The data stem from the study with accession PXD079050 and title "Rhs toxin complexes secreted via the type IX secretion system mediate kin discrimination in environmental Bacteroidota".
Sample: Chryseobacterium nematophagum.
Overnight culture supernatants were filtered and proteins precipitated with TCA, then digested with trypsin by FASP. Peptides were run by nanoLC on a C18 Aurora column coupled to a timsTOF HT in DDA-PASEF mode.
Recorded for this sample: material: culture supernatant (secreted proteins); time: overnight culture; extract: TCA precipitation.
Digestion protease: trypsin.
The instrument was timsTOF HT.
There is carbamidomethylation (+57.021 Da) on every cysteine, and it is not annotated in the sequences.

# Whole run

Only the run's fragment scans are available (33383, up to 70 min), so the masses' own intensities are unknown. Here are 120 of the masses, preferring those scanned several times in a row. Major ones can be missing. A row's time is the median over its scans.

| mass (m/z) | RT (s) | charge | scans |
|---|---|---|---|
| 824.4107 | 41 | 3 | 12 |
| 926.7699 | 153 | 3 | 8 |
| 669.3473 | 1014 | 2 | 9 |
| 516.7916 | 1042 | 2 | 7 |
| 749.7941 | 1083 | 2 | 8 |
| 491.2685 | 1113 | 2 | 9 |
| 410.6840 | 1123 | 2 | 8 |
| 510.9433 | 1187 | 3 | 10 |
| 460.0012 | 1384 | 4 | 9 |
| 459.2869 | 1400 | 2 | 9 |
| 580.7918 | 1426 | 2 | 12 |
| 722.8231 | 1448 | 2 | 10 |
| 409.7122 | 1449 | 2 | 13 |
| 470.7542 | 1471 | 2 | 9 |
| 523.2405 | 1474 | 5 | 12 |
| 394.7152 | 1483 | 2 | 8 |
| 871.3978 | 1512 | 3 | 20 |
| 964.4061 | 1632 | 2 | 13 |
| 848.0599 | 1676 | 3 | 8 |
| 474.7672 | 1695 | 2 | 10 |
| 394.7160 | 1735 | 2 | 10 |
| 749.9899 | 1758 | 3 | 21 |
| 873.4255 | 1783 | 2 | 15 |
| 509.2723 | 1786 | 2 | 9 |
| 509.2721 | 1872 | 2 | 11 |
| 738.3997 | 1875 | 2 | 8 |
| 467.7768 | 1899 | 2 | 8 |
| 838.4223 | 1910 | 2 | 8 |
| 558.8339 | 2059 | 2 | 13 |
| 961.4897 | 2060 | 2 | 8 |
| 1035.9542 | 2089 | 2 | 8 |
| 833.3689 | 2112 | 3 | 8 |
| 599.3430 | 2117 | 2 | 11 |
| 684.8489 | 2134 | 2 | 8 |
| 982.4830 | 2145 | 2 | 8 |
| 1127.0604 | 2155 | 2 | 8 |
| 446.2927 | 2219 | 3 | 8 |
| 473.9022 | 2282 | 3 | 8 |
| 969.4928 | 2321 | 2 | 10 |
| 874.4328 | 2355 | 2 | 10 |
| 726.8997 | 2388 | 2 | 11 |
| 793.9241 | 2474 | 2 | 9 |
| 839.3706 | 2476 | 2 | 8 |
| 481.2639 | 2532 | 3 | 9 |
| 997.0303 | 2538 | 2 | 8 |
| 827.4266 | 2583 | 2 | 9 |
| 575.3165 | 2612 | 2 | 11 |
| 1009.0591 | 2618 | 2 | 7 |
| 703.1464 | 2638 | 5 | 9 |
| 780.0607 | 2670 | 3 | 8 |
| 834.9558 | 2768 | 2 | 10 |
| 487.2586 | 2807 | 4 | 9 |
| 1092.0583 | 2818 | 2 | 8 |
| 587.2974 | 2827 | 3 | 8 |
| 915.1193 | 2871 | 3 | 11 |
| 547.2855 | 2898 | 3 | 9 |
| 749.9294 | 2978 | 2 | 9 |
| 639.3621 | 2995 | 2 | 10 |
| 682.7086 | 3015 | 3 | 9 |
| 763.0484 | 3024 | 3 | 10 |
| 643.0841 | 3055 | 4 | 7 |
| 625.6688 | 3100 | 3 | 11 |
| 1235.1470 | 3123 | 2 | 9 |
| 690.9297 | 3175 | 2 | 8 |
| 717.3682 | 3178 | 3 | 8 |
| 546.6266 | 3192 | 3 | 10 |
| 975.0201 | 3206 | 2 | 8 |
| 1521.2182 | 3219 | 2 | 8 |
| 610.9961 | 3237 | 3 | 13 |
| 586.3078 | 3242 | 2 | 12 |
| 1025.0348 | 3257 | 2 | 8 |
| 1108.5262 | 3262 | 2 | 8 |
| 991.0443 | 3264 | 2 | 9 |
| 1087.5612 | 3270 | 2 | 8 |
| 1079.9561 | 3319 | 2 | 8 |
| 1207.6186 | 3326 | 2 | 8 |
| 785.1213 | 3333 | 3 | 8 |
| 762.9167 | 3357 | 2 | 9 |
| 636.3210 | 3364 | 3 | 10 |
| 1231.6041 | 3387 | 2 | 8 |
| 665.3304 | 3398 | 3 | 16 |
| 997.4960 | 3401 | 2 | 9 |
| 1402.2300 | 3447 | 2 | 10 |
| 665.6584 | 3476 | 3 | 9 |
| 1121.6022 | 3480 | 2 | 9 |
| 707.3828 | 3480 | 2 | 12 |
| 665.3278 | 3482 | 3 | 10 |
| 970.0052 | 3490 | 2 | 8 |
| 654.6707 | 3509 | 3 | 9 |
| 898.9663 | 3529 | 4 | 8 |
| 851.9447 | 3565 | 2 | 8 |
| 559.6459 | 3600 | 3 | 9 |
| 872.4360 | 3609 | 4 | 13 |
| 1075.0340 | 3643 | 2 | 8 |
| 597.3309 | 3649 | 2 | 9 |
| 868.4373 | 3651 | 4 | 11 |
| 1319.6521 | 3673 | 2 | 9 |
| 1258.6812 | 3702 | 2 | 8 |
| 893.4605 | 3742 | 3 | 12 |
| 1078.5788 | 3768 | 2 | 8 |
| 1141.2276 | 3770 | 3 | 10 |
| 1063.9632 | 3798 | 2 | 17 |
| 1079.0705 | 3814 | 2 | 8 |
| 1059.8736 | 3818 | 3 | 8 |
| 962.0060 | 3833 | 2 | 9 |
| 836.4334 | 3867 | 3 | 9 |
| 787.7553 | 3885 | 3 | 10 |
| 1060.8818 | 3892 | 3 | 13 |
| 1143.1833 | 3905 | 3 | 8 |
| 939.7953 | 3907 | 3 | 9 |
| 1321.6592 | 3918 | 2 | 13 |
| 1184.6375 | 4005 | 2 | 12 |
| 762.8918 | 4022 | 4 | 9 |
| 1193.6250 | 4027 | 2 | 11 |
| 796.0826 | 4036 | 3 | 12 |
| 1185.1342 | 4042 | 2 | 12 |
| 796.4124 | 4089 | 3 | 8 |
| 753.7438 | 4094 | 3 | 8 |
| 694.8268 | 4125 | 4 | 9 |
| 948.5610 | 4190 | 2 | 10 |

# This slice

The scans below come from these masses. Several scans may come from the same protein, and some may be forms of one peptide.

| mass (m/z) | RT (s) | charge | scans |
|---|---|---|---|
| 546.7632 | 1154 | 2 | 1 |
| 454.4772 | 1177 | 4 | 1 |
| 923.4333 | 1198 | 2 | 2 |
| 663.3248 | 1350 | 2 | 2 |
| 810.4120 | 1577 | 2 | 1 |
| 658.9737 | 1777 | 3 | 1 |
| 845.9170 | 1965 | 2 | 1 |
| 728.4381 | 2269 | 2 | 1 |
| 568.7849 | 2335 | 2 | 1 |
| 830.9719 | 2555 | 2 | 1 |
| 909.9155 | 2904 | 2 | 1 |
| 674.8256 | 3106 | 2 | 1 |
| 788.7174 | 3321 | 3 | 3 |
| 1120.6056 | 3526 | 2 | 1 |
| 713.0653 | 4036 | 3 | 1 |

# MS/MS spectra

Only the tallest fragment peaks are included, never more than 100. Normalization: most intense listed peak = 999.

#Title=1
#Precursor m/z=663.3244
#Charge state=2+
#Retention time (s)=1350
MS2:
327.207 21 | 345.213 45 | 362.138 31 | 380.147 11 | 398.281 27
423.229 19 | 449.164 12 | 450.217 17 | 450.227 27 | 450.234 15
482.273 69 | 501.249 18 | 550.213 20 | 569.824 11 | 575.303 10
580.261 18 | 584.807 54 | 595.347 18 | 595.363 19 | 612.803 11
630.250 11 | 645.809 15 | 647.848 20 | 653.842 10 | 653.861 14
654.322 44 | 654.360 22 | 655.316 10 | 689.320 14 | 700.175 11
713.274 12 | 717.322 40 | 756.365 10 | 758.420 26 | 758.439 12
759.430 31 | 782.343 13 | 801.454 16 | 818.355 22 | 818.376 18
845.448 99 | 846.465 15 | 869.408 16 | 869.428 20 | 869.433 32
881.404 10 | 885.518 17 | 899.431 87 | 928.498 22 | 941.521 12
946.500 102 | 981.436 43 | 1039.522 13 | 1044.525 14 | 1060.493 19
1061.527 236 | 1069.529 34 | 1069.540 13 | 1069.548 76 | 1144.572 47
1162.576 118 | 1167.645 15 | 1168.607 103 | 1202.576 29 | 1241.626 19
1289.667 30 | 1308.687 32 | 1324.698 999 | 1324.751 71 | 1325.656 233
Ion assignments:
  345.213 y3
  482.273 y4
  595.363 y5
  758.420 y6
  845.448 y7
  423.229 y7 2+
  946.500 y8
  1061.527 y9
  1162.576 y10
  380.147 b3
  981.436 b8
  327.207 y3-H2O
  928.498 y8-H2O
  1144.572 y10-H2O
  362.138 b3-H2O
  550.213 b5-H2O
  713.274 b6-H2O
  654.322 precursor-H2O 2+
  501.249 int. SYIH
First choice: YTDTSYIHPTK (confidence 99%)
Source protein: Glycoside hydrolase family 97 protein (D1632_09160, A0A3M7LCK0)

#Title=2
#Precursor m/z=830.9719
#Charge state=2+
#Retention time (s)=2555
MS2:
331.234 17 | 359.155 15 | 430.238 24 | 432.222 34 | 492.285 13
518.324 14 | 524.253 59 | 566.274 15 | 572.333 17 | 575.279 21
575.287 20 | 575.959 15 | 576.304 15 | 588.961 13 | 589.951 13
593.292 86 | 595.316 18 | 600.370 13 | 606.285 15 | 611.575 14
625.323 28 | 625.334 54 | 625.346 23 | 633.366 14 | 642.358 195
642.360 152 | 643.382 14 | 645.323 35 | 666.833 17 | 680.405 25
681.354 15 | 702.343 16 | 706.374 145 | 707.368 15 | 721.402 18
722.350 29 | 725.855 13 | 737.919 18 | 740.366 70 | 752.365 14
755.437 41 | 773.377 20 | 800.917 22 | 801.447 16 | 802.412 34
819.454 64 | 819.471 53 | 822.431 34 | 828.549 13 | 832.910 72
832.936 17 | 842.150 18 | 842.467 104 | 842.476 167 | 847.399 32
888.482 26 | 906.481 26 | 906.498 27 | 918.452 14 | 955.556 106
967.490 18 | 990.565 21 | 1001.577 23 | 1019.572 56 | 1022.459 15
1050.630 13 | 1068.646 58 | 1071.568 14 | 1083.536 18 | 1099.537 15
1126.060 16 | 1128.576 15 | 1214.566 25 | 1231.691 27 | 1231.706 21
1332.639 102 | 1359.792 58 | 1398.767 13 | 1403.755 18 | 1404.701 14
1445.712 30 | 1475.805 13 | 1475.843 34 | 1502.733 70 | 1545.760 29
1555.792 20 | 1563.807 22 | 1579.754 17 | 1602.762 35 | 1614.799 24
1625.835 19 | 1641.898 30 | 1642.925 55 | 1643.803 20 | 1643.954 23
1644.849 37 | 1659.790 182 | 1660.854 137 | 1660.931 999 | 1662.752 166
Ion assignments:
  432.222 y4
  642.358 y6
  755.437 y7
  842.476 y8
  955.556 y9
  1068.646 y10
  1231.706 y11
  1359.792 y12
  680.405 y12 2+
  737.919 y13 2+
  593.292 b5
  706.374 b6
  819.454 b7
  906.498 b8
  1019.572 b9
  625.334 y6-NH3
  1050.630 y10-H2O
  575.279 b5-H2O
  801.447 b7-H2O
  888.482 b8-H2O
  1001.577 b9-H2O
  1660.931 precursor
First choice: SVDKYLLSIPINNGK (confidence 99%)
Source protein: Patatin (D1632_02145, A0A3M7LDJ7)

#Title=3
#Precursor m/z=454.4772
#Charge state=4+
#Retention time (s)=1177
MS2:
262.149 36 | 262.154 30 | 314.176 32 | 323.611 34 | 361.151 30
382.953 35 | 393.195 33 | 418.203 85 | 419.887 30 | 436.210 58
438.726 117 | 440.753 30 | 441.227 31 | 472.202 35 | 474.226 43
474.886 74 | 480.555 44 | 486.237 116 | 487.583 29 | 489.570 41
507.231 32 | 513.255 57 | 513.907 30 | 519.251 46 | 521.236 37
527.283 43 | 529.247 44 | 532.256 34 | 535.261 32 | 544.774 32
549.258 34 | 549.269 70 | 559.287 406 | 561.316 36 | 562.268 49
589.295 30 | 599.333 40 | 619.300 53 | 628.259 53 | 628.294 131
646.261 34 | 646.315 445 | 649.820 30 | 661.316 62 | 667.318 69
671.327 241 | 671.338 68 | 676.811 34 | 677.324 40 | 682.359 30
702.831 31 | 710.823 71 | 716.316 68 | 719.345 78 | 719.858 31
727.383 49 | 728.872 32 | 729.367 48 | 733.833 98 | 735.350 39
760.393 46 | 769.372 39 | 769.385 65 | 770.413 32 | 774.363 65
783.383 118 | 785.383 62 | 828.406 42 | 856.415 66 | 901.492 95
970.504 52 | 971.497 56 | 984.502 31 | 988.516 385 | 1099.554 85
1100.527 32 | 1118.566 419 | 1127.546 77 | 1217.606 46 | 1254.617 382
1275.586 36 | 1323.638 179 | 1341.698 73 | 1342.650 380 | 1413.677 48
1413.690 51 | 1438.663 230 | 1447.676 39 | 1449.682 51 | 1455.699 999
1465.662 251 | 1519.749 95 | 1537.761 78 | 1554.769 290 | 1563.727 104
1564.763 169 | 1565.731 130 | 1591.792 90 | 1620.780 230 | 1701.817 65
Ion assignments:
  262.149 y2
  549.258 y5
  646.315 y6
  901.492 y8
  988.516 y9
  559.287 y10 2+
  1254.617 y11
  671.327 y12 2+
  1455.699 y13
  1554.769 y14
  1701.817 y15
  507.231 b9 2+
  628.294 y6-H2O
  785.383 y7-NH3
  393.195 y7-NH3 2+
  970.504 y9-H2O
  971.497 y9-NH3
  1099.554 y10-H2O
  1100.527 y10-NH3
  619.300 y11-NH3 2+
  1323.638 y12-H2O
  1438.663 y13-NH3
  719.345 y13-H2O 2+
  1537.761 y14-NH3
  769.372 y14-NH3 2+
  361.151 int. M[Oxidation]VN
  472.202 int. PTGES
First choice: IM[Oxidation]VNSHESVRPTGESR (confidence 99%)
Source protein: Glycoside hydrolase family 97 protein (D1632_09160, A0A3M7LCK0)

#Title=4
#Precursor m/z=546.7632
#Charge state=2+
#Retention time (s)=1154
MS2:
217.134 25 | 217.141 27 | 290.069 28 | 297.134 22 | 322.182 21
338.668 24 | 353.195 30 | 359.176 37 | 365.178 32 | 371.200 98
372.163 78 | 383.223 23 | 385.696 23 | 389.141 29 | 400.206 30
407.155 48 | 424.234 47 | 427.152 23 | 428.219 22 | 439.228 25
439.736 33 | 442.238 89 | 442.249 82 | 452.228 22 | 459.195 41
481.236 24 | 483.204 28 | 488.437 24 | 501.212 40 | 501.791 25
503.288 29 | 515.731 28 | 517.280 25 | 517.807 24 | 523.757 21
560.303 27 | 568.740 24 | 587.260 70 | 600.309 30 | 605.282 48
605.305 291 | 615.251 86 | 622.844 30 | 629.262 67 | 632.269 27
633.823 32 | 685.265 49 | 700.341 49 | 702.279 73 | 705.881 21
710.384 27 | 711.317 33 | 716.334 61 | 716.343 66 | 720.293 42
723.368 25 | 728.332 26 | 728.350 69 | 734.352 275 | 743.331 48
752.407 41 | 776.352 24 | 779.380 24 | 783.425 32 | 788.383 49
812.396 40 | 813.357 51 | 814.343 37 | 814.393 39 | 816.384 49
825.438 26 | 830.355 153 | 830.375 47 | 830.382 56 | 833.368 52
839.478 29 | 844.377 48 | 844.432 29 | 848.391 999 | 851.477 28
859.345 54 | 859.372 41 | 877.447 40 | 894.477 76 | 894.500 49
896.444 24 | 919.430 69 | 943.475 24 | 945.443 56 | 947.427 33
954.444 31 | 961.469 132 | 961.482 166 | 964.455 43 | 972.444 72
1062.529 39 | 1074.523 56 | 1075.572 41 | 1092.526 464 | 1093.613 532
Ion assignments:
  371.200 y3
  442.238 y4
  605.305 y5
  734.352 y6
  848.391 y7
  961.469 y8
  481.236 y8 2+
  359.176 b3
  859.372 b7
  353.195 y3-H2O
  424.234 y4-H2O
  716.334 y6-H2O
  830.382 y7-H2O
  943.475 y8-H2O
  217.134 a2
  372.163 int. YAH
  389.141 int. NEY-H2O
  407.155 int. NEY
  459.195 int. YAHS
First choice: MLNEYAHSK (confidence 99%)
Source protein: Glycoside hydrolase family 97 protein (D1632_09160, A0A3M7LCK0)

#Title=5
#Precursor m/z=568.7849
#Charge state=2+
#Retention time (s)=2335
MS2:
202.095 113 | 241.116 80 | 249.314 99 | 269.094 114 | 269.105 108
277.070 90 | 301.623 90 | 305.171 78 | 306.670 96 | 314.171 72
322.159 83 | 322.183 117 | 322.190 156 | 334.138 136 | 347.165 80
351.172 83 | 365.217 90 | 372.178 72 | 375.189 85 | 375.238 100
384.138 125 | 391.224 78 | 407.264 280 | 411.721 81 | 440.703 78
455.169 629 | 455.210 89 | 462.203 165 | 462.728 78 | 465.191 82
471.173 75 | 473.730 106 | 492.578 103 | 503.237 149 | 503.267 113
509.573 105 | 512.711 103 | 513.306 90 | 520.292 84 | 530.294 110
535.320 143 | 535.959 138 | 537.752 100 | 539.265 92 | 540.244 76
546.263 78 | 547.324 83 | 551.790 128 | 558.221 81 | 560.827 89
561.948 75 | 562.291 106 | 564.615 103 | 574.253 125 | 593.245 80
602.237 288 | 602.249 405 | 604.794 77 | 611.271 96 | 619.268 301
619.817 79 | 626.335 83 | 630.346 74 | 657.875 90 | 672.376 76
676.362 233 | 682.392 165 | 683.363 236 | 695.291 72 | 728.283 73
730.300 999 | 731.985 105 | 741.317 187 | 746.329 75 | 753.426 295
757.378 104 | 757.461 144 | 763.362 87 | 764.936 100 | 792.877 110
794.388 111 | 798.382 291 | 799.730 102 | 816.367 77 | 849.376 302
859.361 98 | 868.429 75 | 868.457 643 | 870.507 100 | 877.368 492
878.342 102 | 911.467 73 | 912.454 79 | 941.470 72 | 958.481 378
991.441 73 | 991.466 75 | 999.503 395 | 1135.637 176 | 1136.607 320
Ion assignments:
  407.264 y3
  535.320 y4
  682.392 y5
  753.426 y6
  868.457 y7
  999.503 y8
  269.105 b2
  384.138 b3
  455.169 b4
  602.237 b5
  301.623 b5 2+
  730.300 b6
  877.368 b7
  859.361 b7-H2O
  241.116 a2
  849.376 a7
  334.138 int. DAF
First choice: HMDAFQFIK (confidence 99%)
Source protein: Glycoside hydrolase family 97 protein (D1632_09160, A0A3M7LCK0)

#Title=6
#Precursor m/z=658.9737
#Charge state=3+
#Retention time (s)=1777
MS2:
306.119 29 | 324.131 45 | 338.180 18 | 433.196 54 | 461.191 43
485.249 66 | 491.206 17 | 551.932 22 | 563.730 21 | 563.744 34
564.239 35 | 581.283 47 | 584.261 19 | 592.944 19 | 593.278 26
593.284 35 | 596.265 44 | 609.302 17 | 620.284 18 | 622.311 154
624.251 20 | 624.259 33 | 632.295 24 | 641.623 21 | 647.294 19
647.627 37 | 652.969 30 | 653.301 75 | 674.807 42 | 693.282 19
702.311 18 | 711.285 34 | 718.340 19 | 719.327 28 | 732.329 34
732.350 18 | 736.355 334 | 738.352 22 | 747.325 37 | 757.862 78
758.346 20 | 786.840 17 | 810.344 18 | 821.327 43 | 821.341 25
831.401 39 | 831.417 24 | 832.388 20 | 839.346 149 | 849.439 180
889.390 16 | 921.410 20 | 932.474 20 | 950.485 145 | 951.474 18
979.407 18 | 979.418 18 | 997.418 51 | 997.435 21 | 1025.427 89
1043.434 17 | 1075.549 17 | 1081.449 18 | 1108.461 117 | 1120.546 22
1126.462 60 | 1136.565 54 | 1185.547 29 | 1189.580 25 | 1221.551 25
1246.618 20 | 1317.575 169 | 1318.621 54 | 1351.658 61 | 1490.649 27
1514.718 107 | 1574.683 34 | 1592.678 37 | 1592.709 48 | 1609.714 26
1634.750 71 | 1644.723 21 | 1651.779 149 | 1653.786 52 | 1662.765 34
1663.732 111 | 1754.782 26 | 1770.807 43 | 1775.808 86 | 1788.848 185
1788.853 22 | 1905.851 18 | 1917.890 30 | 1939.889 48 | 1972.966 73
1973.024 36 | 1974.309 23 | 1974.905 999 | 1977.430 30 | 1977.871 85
Ion assignments:
  338.180 y2
  485.249 y3
  622.311 y4
  736.355 y5
  849.439 y6
  950.485 y7
  1136.565 y8
  1351.658 y10
  1514.718 y11
  757.862 y11 2+
  1651.779 y12
  1788.848 y13
  1917.890 y14
  324.131 b3
  461.191 b4
  624.251 b5
  711.285 b6
  839.346 b7
  1025.427 b8
  1126.462 b9
  563.744 b9 2+
  620.284 b10 2+
  1490.649 b12
  719.327 y5-NH3
  932.474 y7-H2O
  1246.618 y9-H2O
  1634.750 y12-NH3
  1770.807 y13-H2O
  306.119 b3-H2O
  693.282 b6-H2O
  821.327 b7-H2O
  1108.461 b9-H2O
  1221.551 b10-H2O
  433.196 a4
  997.435 a8
  652.969 precursor-H2O 3+
  653.301 precursor-NH3 3+
  1974.905 precursor
First choice: GEHHYSQWTINHFYR (confidence 99%)
Source protein: Glycoside hydrolase family 97 protein (D1632_09160, A0A3M7LCK0)

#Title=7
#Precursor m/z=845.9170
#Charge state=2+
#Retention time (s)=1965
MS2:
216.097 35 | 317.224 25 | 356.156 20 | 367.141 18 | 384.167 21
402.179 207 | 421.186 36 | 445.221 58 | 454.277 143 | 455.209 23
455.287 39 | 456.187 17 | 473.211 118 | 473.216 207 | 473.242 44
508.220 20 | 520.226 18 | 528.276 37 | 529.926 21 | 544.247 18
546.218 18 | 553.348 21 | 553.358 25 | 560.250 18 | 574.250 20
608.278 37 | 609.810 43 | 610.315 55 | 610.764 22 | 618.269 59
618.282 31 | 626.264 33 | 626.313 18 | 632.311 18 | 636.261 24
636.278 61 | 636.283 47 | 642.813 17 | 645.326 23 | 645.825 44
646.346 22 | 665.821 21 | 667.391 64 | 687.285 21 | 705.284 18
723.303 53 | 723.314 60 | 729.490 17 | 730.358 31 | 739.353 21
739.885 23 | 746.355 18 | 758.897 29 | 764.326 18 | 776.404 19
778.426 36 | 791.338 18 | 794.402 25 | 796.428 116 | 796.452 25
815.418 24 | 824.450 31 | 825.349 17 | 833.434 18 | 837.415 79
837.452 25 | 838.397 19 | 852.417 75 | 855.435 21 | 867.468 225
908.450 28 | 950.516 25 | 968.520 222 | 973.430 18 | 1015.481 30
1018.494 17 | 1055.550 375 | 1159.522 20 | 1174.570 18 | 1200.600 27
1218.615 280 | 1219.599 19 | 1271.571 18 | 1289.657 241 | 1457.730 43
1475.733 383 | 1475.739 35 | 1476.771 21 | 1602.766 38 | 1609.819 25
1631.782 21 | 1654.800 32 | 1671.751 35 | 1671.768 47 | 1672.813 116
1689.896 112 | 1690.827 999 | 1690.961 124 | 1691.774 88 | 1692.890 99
Ion assignments:
  317.224 y3
  454.277 y4
  553.348 y5
  667.391 y6
  796.428 y7
  867.468 y8
  968.520 y9
  1055.550 y10
  528.276 y10 2+
  1218.615 y11
  609.810 y11 2+
  1289.657 y12
  645.326 y12 2+
  1475.733 y13
  216.097 b2
  402.179 b3
  473.216 b4
  636.278 b5
  723.314 b6
  778.426 y7-H2O
  950.516 y9-H2O
  1200.600 y11-H2O
  1457.730 y13-H2O
  384.167 b3-H2O
  455.209 b4-H2O
  456.187 b4-NH3
  618.269 b5-H2O
  445.221 a4
  837.415 precursor-NH3 2+
  1690.827 precursor
  421.186 int. WAY
  508.220 int. WAYS
  610.315 y11 2+ isotope
First choice: SQWAYSTAENVHLGK (confidence 99%)
Source protein: Glycoside hydrolase family 97 protein (D1632_09160, A0A3M7LCK0)

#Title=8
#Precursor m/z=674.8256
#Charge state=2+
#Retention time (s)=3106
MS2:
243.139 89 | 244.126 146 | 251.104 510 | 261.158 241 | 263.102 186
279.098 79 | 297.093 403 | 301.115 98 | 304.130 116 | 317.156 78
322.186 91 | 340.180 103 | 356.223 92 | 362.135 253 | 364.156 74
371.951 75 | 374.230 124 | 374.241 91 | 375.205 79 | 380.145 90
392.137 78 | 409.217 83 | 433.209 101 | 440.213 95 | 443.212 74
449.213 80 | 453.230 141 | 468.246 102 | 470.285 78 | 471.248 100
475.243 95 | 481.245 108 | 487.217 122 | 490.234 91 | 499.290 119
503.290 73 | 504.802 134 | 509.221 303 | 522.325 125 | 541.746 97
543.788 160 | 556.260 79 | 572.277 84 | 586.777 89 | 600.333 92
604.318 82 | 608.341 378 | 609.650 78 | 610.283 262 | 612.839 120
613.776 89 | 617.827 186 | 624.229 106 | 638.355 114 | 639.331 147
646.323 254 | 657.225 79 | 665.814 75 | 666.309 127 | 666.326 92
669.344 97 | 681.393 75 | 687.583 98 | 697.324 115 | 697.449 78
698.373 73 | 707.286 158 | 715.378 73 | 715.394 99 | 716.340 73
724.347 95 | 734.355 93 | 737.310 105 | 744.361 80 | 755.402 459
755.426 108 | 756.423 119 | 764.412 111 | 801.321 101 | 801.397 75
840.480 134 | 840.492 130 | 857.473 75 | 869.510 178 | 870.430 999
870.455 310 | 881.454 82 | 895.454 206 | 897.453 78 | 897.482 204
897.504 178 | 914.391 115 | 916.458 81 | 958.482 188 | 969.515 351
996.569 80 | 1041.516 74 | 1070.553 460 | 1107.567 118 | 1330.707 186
Ion assignments:
  261.158 y2
  374.241 y3
  608.341 y5
  755.402 y6
  870.430 y7
  969.515 y8
  1070.553 y9
  279.098 b2
  380.145 b3
  244.126 y2-NH3
  362.135 b3-H2O
  251.104 a2
  665.814 precursor-H2O 2+
  666.309 precursor-NH3 2+
  375.205 int. FLN
First choice: DYTVDFSFLNK (confidence 99%)
Source protein: Glycoside hydrolase family 97 protein (D1632_09160, A0A3M7LCK0)

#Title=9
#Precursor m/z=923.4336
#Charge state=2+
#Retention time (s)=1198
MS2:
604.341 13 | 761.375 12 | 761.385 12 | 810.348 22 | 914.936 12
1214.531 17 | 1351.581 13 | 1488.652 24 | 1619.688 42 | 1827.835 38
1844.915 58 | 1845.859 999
Ion assignments:
  1214.531 y11
  1351.581 y12
  1488.652 y13
  1619.688 y14
  810.348 y14 2+
  761.375 b6
  1845.859 precursor
First choice: LIMHHETSGSATNYER (confidence 90%)
Source protein: Glycoside hydrolase family 97 protein (D1632_09160, A0A3M7LCK0)

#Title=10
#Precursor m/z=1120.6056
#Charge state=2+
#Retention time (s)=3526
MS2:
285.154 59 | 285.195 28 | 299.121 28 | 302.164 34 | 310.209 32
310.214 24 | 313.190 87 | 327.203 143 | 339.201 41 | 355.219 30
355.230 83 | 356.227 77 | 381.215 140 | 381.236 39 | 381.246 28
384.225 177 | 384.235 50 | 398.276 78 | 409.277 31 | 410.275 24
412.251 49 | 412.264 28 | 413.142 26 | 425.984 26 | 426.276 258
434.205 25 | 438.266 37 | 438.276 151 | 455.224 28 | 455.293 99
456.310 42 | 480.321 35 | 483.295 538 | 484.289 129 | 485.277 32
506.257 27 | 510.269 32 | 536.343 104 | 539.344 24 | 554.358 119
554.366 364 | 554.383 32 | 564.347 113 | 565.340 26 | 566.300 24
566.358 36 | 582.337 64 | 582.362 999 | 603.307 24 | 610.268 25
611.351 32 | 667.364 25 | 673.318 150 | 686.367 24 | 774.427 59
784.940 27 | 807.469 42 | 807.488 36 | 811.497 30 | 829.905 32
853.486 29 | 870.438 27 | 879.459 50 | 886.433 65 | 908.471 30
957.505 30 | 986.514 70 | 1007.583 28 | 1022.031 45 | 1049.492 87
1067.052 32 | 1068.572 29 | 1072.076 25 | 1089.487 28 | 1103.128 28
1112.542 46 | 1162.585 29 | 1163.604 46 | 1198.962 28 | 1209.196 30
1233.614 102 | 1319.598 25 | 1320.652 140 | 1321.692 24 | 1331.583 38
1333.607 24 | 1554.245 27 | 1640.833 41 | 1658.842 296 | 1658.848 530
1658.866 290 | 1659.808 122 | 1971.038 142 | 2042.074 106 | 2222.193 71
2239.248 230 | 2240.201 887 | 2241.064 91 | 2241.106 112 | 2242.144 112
Ion assignments:
  381.215 y3
  673.318 y5
  886.433 y7
  1049.492 y8
  1162.585 y9
  1233.614 y10
  1320.652 y11
  1658.842 y14
  879.459 y15 2+
  957.505 y17 2+
  1971.038 y18
  2042.074 y19
  327.203 b4
  426.276 b5
  483.295 b6
  582.362 b7
  807.469 b9
  1007.583 b11
  1640.833 y14-H2O
  870.438 y15-H2O 2+
  564.347 b7-H2O
  398.276 a5
  554.366 a7
  2240.201 precursor
  285.154 int. AGVG
  313.190 int. GVGV
  339.201 int. PQL
First choice: VVAGVGVPQLSAIYNVYEYAK (confidence 99%)
Source protein: Inosine-5'-monophosphate dehydrogenase (guaB, A0A3M7TJC8)

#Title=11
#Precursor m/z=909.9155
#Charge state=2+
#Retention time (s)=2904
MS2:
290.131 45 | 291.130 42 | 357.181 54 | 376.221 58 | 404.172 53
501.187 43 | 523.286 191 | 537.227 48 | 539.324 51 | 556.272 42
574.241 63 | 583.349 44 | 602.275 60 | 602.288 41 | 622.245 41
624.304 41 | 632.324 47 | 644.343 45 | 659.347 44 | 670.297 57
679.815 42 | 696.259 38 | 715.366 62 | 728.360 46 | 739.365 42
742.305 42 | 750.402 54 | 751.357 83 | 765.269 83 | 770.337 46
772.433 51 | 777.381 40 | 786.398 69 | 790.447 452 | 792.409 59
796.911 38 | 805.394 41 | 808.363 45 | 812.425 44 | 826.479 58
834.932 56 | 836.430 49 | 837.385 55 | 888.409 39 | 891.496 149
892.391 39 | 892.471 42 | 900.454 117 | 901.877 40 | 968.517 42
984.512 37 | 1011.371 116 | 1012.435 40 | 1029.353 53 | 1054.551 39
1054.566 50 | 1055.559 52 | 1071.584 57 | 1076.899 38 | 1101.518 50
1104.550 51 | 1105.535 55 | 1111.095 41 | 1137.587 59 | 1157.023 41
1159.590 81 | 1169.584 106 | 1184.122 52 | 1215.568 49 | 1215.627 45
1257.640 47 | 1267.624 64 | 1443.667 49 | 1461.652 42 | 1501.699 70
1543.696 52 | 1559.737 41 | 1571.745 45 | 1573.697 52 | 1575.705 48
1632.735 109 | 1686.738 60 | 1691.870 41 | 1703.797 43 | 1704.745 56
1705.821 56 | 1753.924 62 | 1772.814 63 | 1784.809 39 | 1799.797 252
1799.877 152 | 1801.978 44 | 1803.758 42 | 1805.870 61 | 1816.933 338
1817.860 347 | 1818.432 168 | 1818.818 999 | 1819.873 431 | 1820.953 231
Ion assignments:
  376.221 y3
  523.286 y4
  790.447 y7
  891.496 y8
  1054.551 y9
  1169.584 y10
  1501.699 y14
  751.357 y14 2+
  1632.735 y15
  765.269 b7
  772.433 y7-H2O
  808.363 y15-NH3 2+
  501.187 b5-H2O
  1011.371 b9-H2O
  290.131 a2
  1818.818 precursor
First choice: WMGGSMDYTPGIFQTK (confidence 99%)
Source protein: Glycoside hydrolase family 97 protein (D1632_09160, A0A3M7LCK0)

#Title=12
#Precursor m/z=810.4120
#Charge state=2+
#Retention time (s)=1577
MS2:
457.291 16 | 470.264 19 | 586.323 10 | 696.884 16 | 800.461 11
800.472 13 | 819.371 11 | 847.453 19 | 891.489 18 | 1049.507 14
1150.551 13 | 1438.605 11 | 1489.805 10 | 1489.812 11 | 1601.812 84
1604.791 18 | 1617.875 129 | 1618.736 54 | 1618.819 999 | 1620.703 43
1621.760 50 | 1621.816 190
Ion assignments:
  847.453 y7
  1049.507 y9
  1150.551 y10
  470.264 b4
  586.323 y5-H2O
First choice: ENLITSDKDTNLEK (confidence 60%)
Source protein: Inosine-5'-monophosphate dehydrogenase (guaB, A0A3M7TJC8), if the peptide is right

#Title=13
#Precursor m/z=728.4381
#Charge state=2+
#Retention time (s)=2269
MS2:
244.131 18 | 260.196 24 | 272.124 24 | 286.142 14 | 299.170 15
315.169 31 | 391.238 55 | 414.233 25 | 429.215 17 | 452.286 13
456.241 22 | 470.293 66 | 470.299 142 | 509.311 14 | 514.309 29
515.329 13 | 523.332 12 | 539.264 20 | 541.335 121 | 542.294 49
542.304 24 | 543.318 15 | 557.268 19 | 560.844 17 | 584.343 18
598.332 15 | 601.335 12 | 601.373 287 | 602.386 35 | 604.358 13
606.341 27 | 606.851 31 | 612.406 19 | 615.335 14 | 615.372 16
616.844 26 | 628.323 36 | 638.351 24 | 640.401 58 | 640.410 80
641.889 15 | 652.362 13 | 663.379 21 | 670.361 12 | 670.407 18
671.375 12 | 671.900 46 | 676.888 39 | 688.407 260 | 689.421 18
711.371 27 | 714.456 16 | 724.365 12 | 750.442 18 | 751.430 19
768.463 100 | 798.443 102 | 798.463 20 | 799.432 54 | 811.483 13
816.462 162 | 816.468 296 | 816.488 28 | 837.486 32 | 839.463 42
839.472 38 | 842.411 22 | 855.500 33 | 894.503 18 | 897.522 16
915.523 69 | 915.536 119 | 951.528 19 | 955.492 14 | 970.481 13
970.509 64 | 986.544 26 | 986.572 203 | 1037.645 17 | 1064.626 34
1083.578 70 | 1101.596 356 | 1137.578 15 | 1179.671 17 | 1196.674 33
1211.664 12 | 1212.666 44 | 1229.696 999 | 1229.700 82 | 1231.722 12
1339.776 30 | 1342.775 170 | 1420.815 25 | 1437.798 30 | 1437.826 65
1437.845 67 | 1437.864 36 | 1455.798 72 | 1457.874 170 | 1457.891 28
Ion assignments:
  260.196 y2
  391.238 y3
  601.373 y5
  688.407 y6
  816.462 y7
  915.536 y8
  986.572 y9
  1101.596 y10
  1229.696 y11
  1342.775 y12
  671.900 y12 2+
  470.299 b4
  541.335 b5
  640.401 b6
  768.463 b7
  855.500 b8
  1196.674 b11
  584.343 y5-NH3
  671.375 y6-NH3
  798.463 y7-H2O
  799.432 y7-NH3
  897.522 y8-H2O
  1083.578 y10-H2O
  542.294 y10-H2O 2+
  1212.666 y11-NH3
  606.341 y11-H2O 2+
  663.379 y12-NH3 2+
  452.286 b4-H2O
  523.332 b5-H2O
  750.442 b7-H2O
  751.430 b7-NH3
  837.486 b8-H2O
  612.406 a6
  244.131 int. KD
  286.142 int. DAV
  299.170 int. AVQ
  315.169 int. KDA
  414.233 int. KDAV
  429.215 int. SPLM
First choice: LIKDAVQSPLMLK (confidence 99%)
Source protein: Glycoside hydrolase family 97 protein (D1632_09160, A0A3M7LCK0)

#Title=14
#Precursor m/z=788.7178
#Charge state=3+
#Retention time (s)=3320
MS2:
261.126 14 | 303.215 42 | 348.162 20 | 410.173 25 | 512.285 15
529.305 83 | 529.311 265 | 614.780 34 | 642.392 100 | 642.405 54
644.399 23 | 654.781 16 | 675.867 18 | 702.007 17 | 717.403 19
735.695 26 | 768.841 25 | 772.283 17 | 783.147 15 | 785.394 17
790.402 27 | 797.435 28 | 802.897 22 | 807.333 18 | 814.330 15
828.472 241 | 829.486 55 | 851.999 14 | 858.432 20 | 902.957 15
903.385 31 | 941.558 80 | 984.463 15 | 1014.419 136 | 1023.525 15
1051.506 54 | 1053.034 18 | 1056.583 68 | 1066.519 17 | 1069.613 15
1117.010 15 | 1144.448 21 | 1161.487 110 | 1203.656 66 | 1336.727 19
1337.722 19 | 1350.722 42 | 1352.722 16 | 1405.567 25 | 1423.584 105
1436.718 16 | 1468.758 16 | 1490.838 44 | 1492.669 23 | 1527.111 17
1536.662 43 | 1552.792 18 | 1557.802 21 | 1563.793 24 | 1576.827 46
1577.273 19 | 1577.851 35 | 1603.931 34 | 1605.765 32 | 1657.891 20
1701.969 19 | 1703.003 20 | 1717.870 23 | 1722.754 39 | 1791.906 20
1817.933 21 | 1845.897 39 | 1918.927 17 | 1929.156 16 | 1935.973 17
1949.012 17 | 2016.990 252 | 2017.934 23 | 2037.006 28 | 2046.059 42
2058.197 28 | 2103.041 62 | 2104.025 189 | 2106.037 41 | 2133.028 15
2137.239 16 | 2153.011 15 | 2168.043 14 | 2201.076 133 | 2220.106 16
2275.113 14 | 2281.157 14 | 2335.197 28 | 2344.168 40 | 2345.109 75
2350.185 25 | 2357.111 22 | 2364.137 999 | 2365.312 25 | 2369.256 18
Ion assignments:
  303.215 y2
  529.311 y4
  642.392 y5
  828.472 y6
  941.558 y7
  1056.583 y8
  1203.656 y9
  1350.722 y10
  675.867 y10 2+
  902.957 y14 2+
  2016.990 y16
  2104.025 y17
  702.007 y17 3+
  2201.076 y18
  261.126 b2
  1014.419 b9
  1161.487 b10
  1423.584 b12
  1536.662 b13
  1722.754 b14
  512.285 y4-NH3
  772.283 b7-NH3
  1405.567 b12-H2O
  2364.137 precursor
  410.173 int. FFD
First choice: YPSPDNDPQFFDIWLPEKR (confidence 99%)
Source protein: Alpha/beta hydrolase (D1632_03905, A0A3M7LG72)

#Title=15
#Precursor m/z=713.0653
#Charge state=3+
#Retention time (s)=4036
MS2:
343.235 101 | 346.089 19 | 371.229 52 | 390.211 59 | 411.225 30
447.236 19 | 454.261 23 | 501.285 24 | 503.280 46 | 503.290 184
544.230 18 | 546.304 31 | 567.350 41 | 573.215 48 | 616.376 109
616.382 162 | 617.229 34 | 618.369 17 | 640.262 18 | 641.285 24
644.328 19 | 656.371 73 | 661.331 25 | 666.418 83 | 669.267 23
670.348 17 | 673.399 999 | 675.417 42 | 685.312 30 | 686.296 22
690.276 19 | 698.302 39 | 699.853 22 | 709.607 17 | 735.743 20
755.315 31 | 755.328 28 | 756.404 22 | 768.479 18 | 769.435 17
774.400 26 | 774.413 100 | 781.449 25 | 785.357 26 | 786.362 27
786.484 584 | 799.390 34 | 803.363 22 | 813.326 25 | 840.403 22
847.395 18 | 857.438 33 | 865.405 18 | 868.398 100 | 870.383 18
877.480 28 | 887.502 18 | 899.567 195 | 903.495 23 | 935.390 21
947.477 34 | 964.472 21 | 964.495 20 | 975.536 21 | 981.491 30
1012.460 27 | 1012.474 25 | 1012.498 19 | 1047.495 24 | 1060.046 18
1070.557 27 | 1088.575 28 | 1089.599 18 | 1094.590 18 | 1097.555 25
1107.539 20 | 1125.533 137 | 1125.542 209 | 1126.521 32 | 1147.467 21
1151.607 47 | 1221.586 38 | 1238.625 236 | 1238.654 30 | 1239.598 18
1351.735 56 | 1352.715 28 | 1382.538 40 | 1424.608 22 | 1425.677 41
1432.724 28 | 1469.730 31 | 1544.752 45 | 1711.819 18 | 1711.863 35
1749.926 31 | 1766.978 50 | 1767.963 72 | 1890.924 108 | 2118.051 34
Ion assignments:
  390.211 y3
  503.290 y4
  616.376 y5
  673.399 y6
  786.484 y7
  899.567 y8
  1766.978 y16
  371.229 b4
  567.350 b6
  666.418 b7
  781.449 b8
  1125.542 b11
  1238.625 b12
  656.371 y6-NH3
  768.479 y7-H2O
  1749.926 y16-NH3
  1107.539 b11-H2O
  343.235 a4
  1097.555 a11
  346.089 int. DDD
  411.225 int. PVVD
First choice: ISGLPVVDDDNLLIGIITNR (confidence 99%)
Source protein: Inosine-5'-monophosphate dehydrogenase (guaB, A0A3M7TJC8)

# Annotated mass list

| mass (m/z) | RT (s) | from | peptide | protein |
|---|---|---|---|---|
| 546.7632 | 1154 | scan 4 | MLNEYAHSK | Glycoside hydrolase family 97 protein (A0A3M7LCK0) |
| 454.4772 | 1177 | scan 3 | IM[Oxidation]VNSHESVRPTGESR | Glycoside hydrolase family 97 protein (A0A3M7LCK0) |
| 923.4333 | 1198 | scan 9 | LIMHHETSGSATNYER | Glycoside hydrolase family 97 protein (A0A3M7LCK0) |
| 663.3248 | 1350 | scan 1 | YTDTSYIHPTK | Glycoside hydrolase family 97 protein (A0A3M7LCK0) |
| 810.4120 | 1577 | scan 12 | ENLITSDKDTNLEK (uncertain) | guaB, if the peptide is right |
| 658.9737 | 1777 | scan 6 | GEHHYSQWTINHFYR | Glycoside hydrolase family 97 protein (A0A3M7LCK0) |
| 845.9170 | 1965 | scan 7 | SQWAYSTAENVHLGK | Glycoside hydrolase family 97 protein (A0A3M7LCK0) |
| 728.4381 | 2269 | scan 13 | LIKDAVQSPLMLK | Glycoside hydrolase family 97 protein (A0A3M7LCK0) |
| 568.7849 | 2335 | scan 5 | HMDAFQFIK | Glycoside hydrolase family 97 protein (A0A3M7LCK0) |
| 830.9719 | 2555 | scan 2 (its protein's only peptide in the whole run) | SVDKYLLSIPINNGK | Patatin (A0A3M7LDJ7) (rests on one peptide) |
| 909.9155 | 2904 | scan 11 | WMGGSMDYTPGIFQTK | Glycoside hydrolase family 97 protein (A0A3M7LCK0) |
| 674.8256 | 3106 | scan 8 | DYTVDFSFLNK | Glycoside hydrolase family 97 protein (A0A3M7LCK0) |
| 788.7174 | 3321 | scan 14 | YPSPDNDPQFFDIWLPEKR | Alpha/beta hydrolase (A0A3M7LG72) |
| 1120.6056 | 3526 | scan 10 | VVAGVGVPQLSAIYNVYEYAK | guaB |
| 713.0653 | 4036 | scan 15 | ISGLPVVDDDNLLIGIITNR | guaB |

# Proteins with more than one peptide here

- Scans 1, 3, 4, 5, 6, 7, 8, 9, 11 and 13: 10 peptides of Glycoside hydrolase family 97 protein (D1632_09160, A0A3M7LCK0). These scans cover residues 213-225, 308-318, 331-345, 413-421, 425-440, 469-483, 493-508, 543-558, 601-609 and 653-663 of its 718 residues.
- Scans 10 and 15: 2 peptides of Inosine-5'-monophosphate dehydrogenase (guaB, A0A3M7TJC8). These scans cover residues 121-140 and 311-331 of its 486 residues. Scan 12 may belong here too.